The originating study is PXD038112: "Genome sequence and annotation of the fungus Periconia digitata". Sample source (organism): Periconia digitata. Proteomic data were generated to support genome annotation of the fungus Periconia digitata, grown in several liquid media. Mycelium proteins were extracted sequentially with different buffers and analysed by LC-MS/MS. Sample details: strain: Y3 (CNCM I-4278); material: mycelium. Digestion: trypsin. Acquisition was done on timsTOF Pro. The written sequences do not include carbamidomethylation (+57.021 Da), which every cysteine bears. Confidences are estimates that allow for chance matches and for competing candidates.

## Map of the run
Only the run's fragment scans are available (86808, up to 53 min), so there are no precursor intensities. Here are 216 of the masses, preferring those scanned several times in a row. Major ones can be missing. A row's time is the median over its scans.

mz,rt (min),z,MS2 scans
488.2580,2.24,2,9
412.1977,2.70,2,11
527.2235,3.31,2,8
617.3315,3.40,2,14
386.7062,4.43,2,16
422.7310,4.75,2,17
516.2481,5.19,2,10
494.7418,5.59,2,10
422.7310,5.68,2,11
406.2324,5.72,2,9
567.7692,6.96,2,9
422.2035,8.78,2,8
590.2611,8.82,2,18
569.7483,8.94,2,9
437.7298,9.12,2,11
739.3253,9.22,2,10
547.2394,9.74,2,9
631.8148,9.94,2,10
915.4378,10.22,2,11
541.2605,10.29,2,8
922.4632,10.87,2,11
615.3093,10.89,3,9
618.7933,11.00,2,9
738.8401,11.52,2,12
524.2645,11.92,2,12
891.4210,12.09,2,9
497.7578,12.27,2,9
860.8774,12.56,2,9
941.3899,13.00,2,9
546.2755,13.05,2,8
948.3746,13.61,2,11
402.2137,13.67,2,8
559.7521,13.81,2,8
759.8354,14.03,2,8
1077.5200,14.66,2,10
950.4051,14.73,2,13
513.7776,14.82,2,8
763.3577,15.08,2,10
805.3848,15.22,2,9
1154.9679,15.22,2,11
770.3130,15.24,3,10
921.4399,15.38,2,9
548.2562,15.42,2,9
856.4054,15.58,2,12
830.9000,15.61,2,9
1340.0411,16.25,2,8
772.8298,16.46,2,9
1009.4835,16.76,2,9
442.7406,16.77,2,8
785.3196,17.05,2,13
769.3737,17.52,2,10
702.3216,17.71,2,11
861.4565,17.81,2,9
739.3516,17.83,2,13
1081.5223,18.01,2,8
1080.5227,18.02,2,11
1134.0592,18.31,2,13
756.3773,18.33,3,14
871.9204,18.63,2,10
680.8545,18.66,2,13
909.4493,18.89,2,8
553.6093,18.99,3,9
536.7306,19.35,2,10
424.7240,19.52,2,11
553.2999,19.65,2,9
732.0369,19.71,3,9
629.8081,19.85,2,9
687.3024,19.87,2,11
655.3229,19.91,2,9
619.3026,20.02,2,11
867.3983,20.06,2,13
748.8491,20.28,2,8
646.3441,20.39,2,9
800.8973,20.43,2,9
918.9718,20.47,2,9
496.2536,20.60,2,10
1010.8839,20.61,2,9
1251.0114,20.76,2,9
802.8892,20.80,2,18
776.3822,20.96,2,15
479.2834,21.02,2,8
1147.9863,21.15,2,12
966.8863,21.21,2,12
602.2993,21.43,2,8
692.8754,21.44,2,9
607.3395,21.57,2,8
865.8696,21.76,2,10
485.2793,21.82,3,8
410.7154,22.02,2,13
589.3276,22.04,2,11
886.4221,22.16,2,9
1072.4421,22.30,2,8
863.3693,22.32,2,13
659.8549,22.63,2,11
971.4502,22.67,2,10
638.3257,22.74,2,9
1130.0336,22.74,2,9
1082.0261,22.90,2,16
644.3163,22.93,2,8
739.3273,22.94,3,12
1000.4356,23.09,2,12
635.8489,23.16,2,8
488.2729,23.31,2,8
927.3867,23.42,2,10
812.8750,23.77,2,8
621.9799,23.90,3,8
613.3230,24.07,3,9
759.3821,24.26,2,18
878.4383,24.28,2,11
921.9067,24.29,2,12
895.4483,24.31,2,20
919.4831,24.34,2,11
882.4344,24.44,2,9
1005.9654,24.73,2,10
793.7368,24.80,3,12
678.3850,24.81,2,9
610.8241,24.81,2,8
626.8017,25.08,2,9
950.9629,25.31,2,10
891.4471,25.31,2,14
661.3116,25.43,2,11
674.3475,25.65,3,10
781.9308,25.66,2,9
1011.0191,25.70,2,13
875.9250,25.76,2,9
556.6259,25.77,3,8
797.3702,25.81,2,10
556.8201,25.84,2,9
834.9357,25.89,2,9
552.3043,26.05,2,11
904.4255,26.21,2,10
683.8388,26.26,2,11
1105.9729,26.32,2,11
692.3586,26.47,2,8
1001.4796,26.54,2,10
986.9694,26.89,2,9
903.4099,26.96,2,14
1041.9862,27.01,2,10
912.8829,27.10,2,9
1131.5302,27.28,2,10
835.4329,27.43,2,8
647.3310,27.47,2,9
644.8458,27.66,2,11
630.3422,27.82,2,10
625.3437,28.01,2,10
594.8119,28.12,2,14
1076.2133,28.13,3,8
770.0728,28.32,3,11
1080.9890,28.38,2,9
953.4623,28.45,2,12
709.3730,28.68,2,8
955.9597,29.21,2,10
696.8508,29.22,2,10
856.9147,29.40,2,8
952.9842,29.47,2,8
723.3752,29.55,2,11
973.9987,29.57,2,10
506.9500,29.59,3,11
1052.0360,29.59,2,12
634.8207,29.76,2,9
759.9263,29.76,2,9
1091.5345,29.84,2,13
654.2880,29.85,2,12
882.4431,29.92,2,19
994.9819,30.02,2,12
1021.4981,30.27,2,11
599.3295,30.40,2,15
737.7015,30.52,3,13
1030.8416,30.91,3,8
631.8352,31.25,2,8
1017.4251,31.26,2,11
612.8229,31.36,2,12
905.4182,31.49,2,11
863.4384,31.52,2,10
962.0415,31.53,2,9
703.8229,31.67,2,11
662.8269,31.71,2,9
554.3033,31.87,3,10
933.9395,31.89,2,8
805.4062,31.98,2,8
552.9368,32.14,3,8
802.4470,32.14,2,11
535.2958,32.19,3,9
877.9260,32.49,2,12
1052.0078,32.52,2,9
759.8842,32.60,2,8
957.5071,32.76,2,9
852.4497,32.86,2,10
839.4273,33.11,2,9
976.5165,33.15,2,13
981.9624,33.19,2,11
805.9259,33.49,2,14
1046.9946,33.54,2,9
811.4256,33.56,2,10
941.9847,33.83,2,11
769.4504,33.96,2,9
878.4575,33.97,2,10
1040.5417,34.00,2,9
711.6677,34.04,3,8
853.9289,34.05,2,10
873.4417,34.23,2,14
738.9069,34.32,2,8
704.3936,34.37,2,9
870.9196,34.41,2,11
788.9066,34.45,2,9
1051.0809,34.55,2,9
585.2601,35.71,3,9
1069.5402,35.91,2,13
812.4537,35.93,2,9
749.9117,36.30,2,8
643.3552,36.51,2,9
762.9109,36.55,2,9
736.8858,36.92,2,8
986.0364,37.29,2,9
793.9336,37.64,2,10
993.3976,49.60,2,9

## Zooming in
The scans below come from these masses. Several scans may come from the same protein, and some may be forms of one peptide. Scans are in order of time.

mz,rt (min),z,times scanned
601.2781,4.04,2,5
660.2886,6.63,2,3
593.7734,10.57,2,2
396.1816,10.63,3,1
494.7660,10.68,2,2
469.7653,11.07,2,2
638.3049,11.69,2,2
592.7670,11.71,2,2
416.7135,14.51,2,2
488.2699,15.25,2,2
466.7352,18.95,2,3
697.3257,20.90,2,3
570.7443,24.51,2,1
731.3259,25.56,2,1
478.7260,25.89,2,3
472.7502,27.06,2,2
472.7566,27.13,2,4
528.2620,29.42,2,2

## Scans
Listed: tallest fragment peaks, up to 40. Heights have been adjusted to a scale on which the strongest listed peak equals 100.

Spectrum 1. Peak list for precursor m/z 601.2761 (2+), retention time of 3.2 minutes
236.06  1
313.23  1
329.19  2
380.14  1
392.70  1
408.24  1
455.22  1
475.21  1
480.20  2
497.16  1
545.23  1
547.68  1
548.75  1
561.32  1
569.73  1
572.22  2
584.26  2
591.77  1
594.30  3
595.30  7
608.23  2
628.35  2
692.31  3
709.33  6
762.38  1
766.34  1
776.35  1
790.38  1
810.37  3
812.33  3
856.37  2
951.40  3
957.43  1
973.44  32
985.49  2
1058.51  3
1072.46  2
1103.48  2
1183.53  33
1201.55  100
Best match: EVYTDQHGPR
Match confidence: very likely
Labelled peaks:
329.19 y3
594.30 y5
709.33 y6
973.44 y8
692.31 y6-NH3
475.21 b4-H2O

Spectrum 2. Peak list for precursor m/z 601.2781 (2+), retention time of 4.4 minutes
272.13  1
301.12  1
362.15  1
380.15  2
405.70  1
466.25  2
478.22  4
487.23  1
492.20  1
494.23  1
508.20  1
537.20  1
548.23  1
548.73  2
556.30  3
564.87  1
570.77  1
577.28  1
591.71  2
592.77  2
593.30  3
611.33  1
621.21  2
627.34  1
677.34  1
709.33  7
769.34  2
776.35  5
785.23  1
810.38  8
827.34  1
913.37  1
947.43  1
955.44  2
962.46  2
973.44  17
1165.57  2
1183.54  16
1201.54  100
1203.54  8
Best match: EVYTDQHGPR
Match confidence: very likely
Labelled peaks:
466.25 y4
709.33 y6
810.38 y7
405.70 y7²⁺
973.44 y8
487.23 y8²⁺
577.28 y5-NH3
955.44 y8-H2O
478.22 y8-H2O²⁺
913.37 b8-NH3
592.77 precursor-NH3²⁺
508.20 int(YTDQ)

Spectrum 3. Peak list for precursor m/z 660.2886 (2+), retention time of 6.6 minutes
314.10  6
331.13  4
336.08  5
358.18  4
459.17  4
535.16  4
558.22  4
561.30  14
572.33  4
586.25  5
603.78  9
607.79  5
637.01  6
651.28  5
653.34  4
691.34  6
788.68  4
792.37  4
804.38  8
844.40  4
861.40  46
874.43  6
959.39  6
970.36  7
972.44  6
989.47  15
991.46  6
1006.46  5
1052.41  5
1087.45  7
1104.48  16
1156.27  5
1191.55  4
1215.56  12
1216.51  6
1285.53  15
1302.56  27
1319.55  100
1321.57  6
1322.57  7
Best match: NTDQGNEDIASR
Match confidence: very likely
Labelled peaks:
561.30 y5
804.38 y7
861.40 y8
989.47 y9
1104.48 y10
331.13 b3
972.44 y9-NH3
1087.45 y10-NH3
314.10 b3-NH3
970.36 b9-NH3
651.28 precursor-H2O²⁺

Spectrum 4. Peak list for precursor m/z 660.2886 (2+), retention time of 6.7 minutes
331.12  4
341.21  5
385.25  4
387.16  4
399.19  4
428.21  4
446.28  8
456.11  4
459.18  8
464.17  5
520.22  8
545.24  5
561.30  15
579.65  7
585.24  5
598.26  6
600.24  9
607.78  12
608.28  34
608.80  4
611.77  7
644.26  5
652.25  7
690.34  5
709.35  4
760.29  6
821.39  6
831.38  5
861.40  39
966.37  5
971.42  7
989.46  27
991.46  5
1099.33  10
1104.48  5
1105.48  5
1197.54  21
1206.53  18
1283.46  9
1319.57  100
Same precursor as scan 3 and at about the same time. Recurring here: that scan's y5, y8 and y9.
Best match: NTDQGNEDIASR
Match confidence: near certain
Labelled peaks:
561.30 y5
690.34 y6
861.40 y8
989.46 y9
459.18 b4

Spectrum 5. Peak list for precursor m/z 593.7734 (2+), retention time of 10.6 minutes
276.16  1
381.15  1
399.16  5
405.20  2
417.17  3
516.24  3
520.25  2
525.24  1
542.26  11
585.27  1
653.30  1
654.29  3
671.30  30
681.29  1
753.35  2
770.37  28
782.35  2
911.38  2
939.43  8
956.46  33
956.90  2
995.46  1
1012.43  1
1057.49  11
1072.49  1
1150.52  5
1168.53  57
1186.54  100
Best match: ETWVEHETR
Match confidence: near certain
Labelled peaks:
276.16 y2
405.20 y3
542.26 y4
671.30 y5
770.37 y6
956.46 y7
1057.49 y8
417.17 b3
516.24 b4
782.35 b6
911.38 b7
1012.43 b8
525.24 y4-NH3
653.30 y5-H2O
654.29 y5-NH3
753.35 y6-NH3
939.43 y7-NH3
520.25 y8-H2O²⁺
399.16 b3-H2O
585.27 precursor-NH3²⁺
1186.54 precursor

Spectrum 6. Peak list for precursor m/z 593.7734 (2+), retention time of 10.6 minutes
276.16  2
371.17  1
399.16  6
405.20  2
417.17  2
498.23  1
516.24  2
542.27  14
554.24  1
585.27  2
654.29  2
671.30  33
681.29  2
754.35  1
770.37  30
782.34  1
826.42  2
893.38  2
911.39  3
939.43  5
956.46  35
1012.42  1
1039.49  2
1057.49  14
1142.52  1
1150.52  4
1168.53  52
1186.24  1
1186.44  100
Same precursor as scan 5 and at about the same time. The peaks in common include scan 5's b8, y2, y3, y4, y5, y6, y7 and y8.
Best match: ETWVEHETR
Match confidence: near certain
Labelled peaks:
276.16 y2
405.20 y3
542.27 y4
671.30 y5
770.37 y6
956.46 y7
1057.49 y8
417.17 b3
516.24 b4
782.34 b6
911.39 b7
1012.42 b8
939.43 y7-NH3
1039.49 y8-H2O
399.16 b3-H2O
498.23 b4-H2O
893.38 b7-H2O
585.27 precursor-NH3²⁺

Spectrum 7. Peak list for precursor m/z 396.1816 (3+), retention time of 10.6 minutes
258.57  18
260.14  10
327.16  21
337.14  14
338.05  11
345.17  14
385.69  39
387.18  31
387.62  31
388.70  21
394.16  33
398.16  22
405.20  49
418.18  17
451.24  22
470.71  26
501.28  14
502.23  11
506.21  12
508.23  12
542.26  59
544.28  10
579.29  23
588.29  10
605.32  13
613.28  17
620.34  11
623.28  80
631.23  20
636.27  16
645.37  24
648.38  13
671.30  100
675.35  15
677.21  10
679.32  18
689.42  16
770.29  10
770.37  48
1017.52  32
Same neutral mass as scan 5, at another charge and at about the same time. Shared peaks include scan 5's y3, y4 and y6.
Best match: ETWVEHETR
Match confidence: likely
Labelled peaks:
405.20 y3
542.26 y4
770.37 y6
385.69 y6²⁺
327.16 y5-H2O²⁺

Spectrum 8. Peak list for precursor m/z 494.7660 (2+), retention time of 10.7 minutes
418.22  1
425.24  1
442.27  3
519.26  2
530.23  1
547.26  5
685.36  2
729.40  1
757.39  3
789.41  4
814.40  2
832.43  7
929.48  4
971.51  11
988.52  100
Best match: RFNEPLGR
Match confidence: very likely
Labelled peaks:
442.27 y4
685.36 y6
832.43 y7
418.22 b3
547.26 b4
757.39 b6
814.40 b7
425.24 y4-NH3
530.23 b4-NH3
519.26 a4
729.40 a6
988.52 precursor

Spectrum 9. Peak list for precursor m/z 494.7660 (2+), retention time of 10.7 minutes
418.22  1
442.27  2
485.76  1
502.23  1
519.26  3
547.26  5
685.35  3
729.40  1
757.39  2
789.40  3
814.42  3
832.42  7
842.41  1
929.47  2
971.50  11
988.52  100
Same precursor as scan 8 and at about the same time. Shared peaks include scan 8's b3, b4, b6, b7, y4, y6 and y7.
Best match: RFNEPLGR
Match confidence: near certain
Labelled peaks:
442.27 y4
685.35 y6
832.42 y7
418.22 b3
547.26 b4
757.39 b6
814.42 b7
519.26 a4
729.40 a6
485.76 precursor-H2O²⁺
988.52 precursor

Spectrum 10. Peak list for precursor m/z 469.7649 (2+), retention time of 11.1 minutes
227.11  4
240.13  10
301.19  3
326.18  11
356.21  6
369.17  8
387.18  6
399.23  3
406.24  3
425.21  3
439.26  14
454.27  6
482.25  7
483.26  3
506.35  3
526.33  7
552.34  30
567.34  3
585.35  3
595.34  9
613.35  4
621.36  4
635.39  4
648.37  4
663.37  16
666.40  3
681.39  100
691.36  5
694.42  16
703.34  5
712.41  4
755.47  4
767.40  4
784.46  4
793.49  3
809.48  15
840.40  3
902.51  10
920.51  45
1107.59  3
Best match: EKELLVAH
Match confidence: near certain
Labelled peaks:
326.18 y3
439.26 y4
552.34 y5
681.39 y6
809.48 y7
387.18 b3
613.35 b5
712.41 b6
663.37 y6-H2O
240.13 b2-H2O
369.17 b3-H2O
482.25 b4-H2O
595.34 b5-H2O
694.42 b6-H2O
585.35 a5
356.21 int(ELL)

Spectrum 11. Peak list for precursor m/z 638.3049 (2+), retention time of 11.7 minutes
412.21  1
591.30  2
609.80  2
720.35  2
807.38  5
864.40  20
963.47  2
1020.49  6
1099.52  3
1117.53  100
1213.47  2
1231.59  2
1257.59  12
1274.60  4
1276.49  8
Best match: GTPGVGSESEVTR
Match confidence: near certain
Labelled peaks:
591.30 y5
720.35 y6
807.38 y7
864.40 y8
963.47 y9
1020.49 y10
1117.53 y11
609.80 y12²⁺
412.21 b5
1099.52 y11-H2O

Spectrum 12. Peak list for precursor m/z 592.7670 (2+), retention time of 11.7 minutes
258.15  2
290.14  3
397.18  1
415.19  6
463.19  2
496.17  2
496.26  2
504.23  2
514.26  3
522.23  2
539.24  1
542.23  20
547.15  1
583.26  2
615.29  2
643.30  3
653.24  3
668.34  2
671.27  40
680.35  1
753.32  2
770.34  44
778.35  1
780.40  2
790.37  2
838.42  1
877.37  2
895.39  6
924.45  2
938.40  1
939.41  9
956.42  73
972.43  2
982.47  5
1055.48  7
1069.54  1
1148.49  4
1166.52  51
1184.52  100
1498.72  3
Best match: EVWVEHDDR
Match confidence: near certain
Labelled peaks:
290.14 y2
542.23 y4
671.27 y5
770.34 y6
956.42 y7
1055.48 y8
415.19 b3
514.26 b4
643.30 b5
895.39 b7
753.32 y6-NH3
938.40 y7-H2O
397.18 b3-H2O
496.26 b4-H2O
877.37 b7-H2O
1184.52 precursor

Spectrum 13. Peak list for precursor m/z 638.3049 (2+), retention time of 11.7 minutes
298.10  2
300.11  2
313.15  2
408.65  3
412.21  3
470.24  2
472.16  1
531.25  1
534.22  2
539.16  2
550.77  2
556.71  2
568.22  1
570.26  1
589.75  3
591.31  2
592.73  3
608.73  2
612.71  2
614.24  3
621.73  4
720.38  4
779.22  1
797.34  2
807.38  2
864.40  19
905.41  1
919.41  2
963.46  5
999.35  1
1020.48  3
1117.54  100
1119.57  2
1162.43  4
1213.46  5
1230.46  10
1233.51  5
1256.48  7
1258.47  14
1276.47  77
Same precursor as scan 11 and at about the same time. The peaks in common include scan 11's b5, y5, y7, y8, y9, y10 and y11.
Best match: GTPGVGSESEVTR
Match confidence: near certain
Labelled peaks:
591.31 y5
807.38 y7
864.40 y8
963.46 y9
1020.48 y10
1117.54 y11
313.15 b4
412.21 b5
550.77 y11-NH3²⁺

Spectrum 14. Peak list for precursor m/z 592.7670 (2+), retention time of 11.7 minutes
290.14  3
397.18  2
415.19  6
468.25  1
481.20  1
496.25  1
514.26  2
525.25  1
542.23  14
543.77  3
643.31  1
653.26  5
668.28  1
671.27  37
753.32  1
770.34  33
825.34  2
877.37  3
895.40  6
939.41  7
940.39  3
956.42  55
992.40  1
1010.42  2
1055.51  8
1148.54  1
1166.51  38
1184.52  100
The same precursor as scan 12 and at about the same time. The peaks in common include scan 12's b4, b5, b7, y2, y4, y5, y6 and y7.
Best match: EVWVEHDDR
Match confidence: near certain
Labelled peaks:
290.14 y2
542.23 y4
671.27 y5
770.34 y6
956.42 y7
415.19 b3
514.26 b4
643.31 b5
895.40 b7
1010.42 b8
653.26 y5-H2O
753.32 y6-NH3
939.41 y7-NH3
397.18 b3-H2O
496.25 b4-H2O
877.37 b7-H2O
992.40 b8-H2O
1184.52 precursor

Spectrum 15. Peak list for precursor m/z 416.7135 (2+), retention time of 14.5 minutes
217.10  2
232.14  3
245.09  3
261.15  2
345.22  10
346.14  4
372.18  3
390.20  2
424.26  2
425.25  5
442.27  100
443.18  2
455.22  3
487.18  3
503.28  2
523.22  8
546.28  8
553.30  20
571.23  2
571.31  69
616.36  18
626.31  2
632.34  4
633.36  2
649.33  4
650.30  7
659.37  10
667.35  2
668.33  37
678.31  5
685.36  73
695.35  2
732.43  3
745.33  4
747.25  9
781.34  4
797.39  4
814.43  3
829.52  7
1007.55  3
Best match: FNEPLGR
Match confidence: near certain
Labelled peaks:
232.14 y2
345.22 y3
442.27 y4
571.31 y5
685.36 y6
425.25 y4-NH3
553.30 y5-H2O
667.35 y6-H2O
668.33 y6-NH3
245.09 b2-NH3

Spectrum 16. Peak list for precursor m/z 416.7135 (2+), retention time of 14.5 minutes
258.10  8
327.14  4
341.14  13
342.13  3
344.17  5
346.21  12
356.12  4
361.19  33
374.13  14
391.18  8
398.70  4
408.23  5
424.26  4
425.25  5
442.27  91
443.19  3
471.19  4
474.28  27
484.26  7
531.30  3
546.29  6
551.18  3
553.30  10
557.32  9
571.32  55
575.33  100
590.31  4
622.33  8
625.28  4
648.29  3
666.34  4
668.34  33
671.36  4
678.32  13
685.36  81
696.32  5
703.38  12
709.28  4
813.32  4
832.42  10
Same precursor as scan 15 and at about the same time. Recurring here: that scan's y4, y5 and y6.
Best match: FNEPLGR
Match confidence: very likely
Labelled peaks:
442.27 y4
571.32 y5
685.36 y6
425.25 y4-NH3
553.30 y5-H2O
668.34 y6-NH3
374.13 b3-NH3
471.19 b4-NH3

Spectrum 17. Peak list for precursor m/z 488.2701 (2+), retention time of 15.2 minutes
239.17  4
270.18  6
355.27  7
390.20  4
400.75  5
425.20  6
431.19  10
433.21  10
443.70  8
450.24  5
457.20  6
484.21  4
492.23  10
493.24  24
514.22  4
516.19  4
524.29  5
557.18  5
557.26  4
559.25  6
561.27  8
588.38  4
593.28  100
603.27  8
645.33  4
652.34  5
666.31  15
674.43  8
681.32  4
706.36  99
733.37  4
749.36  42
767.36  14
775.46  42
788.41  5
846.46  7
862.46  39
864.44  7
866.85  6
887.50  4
Best match: LGVITTSER
Match confidence: very likely
Labelled peaks:
492.23 y4
593.28 y5
706.36 y6
862.46 y8
270.18 b3
788.41 y7-NH3

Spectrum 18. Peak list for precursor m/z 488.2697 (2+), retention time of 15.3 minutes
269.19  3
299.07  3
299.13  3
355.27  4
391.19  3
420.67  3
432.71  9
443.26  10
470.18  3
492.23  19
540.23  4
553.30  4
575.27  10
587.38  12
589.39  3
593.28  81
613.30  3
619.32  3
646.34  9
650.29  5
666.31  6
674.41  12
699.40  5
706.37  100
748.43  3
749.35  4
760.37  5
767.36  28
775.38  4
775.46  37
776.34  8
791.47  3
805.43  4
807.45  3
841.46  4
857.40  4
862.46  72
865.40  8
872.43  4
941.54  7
The same precursor as scan 17 and at about the same time. The peaks in common include scan 17's y4, y5, y6 and y8.
Best match: LGVITTSER
Match confidence: near certain
Labelled peaks:
391.19 y3
492.23 y4
593.28 y5
706.37 y6
805.43 y7
862.46 y8
575.27 y5-H2O

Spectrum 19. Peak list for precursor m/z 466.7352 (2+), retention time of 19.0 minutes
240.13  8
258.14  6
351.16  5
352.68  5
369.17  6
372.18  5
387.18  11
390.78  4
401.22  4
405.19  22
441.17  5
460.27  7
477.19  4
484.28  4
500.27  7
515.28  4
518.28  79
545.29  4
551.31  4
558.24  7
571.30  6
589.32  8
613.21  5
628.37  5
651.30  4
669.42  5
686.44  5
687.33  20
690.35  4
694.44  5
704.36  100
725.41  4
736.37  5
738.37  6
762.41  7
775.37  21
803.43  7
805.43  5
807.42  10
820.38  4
Best match: EVWIEEK
Match confidence: likely
Labelled peaks:
405.19 y3
518.28 y4
704.36 y5
352.68 y5²⁺
803.43 y6
258.14 y2-H2O
387.18 y3-H2O
500.27 y4-H2O
687.33 y5-NH3
372.18 int(IEE)

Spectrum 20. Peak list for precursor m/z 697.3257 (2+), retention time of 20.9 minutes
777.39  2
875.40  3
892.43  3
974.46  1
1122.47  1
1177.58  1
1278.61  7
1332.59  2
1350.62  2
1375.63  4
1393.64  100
Best match: DTWVDEYGRPR
Match confidence: very likely
Labelled peaks:
777.39 y6
892.43 y7
1177.58 y9
1278.61 y10
1122.47 b9
875.40 y7-NH3
974.46 y8-NH3
1393.64 precursor

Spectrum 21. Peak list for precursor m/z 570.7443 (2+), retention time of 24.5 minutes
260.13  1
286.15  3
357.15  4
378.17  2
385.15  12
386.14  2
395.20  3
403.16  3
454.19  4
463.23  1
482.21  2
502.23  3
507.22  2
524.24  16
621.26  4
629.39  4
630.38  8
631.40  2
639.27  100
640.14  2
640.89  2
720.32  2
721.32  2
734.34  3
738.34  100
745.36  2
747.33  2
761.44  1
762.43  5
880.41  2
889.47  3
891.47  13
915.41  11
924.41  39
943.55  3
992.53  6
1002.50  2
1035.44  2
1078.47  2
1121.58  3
Against scan 20, the neutral mass is about 253.16 Da lighter. Shifted by that mass: that scan's y6 to 524.24 (y4 here), y7 to 639.27 (y5 here), y9 to 924.41 (y7 here).
Best match: DTWVDEYGR
Match confidence: near certain
Labelled peaks:
395.20 y3
524.24 y4
639.27 y5
738.34 y6
924.41 y7
403.16 b3
378.17 y3-NH3
621.26 y5-H2O
720.32 y6-H2O
454.19 y7-NH3²⁺
385.15 b3-H2O

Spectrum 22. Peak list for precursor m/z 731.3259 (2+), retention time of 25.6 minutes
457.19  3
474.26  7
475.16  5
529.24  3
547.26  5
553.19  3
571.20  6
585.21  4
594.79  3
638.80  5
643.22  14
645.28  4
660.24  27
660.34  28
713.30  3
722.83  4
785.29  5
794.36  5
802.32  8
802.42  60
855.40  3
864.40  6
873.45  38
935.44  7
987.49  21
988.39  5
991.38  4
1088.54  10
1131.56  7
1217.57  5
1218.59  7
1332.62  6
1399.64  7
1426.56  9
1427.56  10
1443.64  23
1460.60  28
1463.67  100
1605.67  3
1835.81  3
Best match: DEETNAAAWEAVR
Match confidence: near certain
Labelled peaks:
474.26 y4
660.34 y5
802.42 y7
873.45 y8
987.49 y9
1088.54 y10
1217.57 y11
475.16 b4
660.24 b6
802.32 b8
988.39 b9
571.20 b5-H2O
643.22 b6-NH3
785.29 b8-NH3
722.83 precursor-NH3²⁺

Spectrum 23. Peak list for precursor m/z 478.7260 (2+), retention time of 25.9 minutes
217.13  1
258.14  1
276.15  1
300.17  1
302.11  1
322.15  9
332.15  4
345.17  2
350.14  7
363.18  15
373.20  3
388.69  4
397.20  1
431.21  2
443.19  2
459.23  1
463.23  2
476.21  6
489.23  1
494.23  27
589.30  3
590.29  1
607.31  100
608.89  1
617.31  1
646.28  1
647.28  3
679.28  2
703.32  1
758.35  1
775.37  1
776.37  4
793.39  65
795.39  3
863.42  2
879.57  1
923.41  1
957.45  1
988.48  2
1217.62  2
Best match: YWLMSEK
Match confidence: near certain
Labelled peaks:
363.18 y3
494.23 y4
607.31 y5
793.39 y6
397.20 y6²⁺
350.14 b2
463.23 b3
258.14 y2-H2O
345.17 y3-H2O
476.21 y4-H2O
589.30 y5-H2O
590.29 y5-NH3
775.37 y6-H2O
776.37 y6-NH3
388.69 y6-NH3²⁺
322.15 a2
431.21 int(WLM)

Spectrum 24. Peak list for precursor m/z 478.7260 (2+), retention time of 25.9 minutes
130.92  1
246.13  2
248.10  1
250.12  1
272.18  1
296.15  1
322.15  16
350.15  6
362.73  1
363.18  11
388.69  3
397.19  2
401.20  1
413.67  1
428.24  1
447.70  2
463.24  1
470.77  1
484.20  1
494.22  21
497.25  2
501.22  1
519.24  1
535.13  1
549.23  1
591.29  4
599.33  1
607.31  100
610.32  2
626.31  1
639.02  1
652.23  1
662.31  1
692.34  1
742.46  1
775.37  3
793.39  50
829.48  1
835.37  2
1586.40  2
Same precursor as scan 23 and at about the same time. Shared peaks include scan 23's b2, y3, y4, y5, y6 and y6²⁺.
Best match: YWLMSEK
Match confidence: near certain
Labelled peaks:
363.18 y3
494.22 y4
607.31 y5
793.39 y6
397.19 y6²⁺
350.15 b2
775.37 y6-H2O
388.69 y6-NH3²⁺
322.15 a2

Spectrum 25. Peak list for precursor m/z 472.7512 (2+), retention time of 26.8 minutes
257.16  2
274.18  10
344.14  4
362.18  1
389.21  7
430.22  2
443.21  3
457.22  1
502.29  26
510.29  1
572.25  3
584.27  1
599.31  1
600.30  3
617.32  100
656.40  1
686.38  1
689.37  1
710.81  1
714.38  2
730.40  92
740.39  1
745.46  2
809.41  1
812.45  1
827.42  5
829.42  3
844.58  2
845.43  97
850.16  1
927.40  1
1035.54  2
Best match: VDIDIDVR
Match confidence: near certain
Labelled peaks:
274.18 y2
389.21 y3
502.29 y4
617.32 y5
730.40 y6
845.43 y7
443.21 b4
599.31 y5-H2O
600.30 y5-NH3
827.42 y7-H2O
344.14 int(DID)

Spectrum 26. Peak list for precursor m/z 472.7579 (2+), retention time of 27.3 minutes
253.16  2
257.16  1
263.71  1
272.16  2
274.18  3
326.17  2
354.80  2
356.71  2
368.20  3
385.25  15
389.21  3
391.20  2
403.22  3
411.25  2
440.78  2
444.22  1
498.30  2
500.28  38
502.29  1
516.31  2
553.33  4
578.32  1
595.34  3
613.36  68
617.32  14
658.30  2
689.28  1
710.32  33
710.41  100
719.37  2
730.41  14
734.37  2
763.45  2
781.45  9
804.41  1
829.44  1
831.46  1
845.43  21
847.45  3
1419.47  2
Same precursor as scan 25 and at about the same time. Recurring here: scan 25's y2, y3, y4, y5, y6 and y7.
Best match: VDIDIDVR
Match confidence: very likely
Labelled peaks:
274.18 y2
389.21 y3
502.29 y4
617.32 y5
730.41 y6
845.43 y7
257.16 y2-NH3

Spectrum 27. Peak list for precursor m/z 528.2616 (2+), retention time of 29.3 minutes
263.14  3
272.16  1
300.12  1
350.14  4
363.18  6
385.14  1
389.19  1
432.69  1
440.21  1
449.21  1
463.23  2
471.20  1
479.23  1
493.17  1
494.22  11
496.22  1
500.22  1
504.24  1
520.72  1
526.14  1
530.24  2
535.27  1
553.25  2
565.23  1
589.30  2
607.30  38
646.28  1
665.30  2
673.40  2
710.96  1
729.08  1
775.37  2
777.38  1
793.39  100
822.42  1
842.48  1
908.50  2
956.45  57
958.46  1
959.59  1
Compared with scan 23, the neutral mass is about 99.07 Da heavier. The peaks in common include that scan's y3, y4, y5 and y6. Shifted by that mass: scan 23's b2 to 449.21 (b3 here).
Best match: VYWLMSEK
Match confidence: near certain
Labelled peaks:
363.18 y3
494.22 y4
607.30 y5
793.39 y6
956.45 y7
263.14 b2
449.21 b3
589.30 y5-H2O
775.37 y6-H2O
350.14 int(YW)
463.23 int(YWL)

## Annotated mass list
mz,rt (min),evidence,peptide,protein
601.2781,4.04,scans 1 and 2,EVYTDQHGPR,Uncharacterized protein (A0A9W4UJW8)
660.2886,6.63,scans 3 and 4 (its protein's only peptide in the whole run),NTDQGNEDIASR,Protein-serine/threonine kinase (A0A9W4UG50) (rests on one peptide)
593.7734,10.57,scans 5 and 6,ETWVEHETR,Uncharacterized protein (A0A9W4UJW8)
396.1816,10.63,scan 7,ETWVEHETR (uncertain),"Uncharacterized protein (A0A9W4UJW8), if the peptide is right"
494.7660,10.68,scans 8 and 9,RFNEPLGR,Uncharacterized protein (A0A9W4UJW8)
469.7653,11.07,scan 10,EKELLVAH,Uncharacterized protein (A0A9W4UJW8)
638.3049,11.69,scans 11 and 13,GTPGVGSESEVTR,Imidazoleglycerol-phosphate dehydratase (A0A9W4UET3)
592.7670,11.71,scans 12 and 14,EVWVEHDDR,Uncharacterized protein (A0A9W4UJW8)
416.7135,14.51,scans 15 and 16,FNEPLGR,Uncharacterized protein (A0A9W4UJW8)
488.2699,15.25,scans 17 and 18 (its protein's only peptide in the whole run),LGVITTSER,Hydantoin racemase (A0A9W4U3E5) (rests on one peptide)
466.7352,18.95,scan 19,EVWIEEK (uncertain),"Uncharacterized protein (A0A9W4UJW8), if the peptide is right"
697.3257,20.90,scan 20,DTWVDEYGRPR,Uncharacterized protein (A0A9W4UJW8)
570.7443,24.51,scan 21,DTWVDEYGR,Uncharacterized protein (A0A9W4UJW8)
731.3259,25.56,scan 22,DEETNAAAWEAVR,Imidazoleglycerol-phosphate dehydratase (A0A9W4UET3)
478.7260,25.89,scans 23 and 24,YWLMSEK,Uncharacterized protein (A0A9W4UJW8)
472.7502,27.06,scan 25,VDIDIDVR,Uncharacterized protein (A0A9W4UJW8)
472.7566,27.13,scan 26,VDIDIDVR,Uncharacterized protein (A0A9W4UJW8)
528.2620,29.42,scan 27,VYWLMSEK,Uncharacterized protein (A0A9W4UJW8)

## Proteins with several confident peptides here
- Scans 1, 2, 5, 6, 8, 9, 10, 12, 14, 15, 16, 20, 21, 23, 24, 25, 26 and 27: 11 peptides of Uncharacterized protein (PDIGIT_LOCUS10659, A0A9W4UJW8). These scans cover residues 121-128, 135-142, 182-189, 201-209, 220-228, 278-288, 294-303 and 348-355 of its 447 residues. Scans 7 and 19 may belong here too.
- Scans 11, 13 and 22: 2 peptides of Imidazoleglycerol-phosphate dehydratase (PDIGIT_LOCUS6445, A0A9W4UET3). These scans cover residues 11-23 and 109-121 of its 124 residues.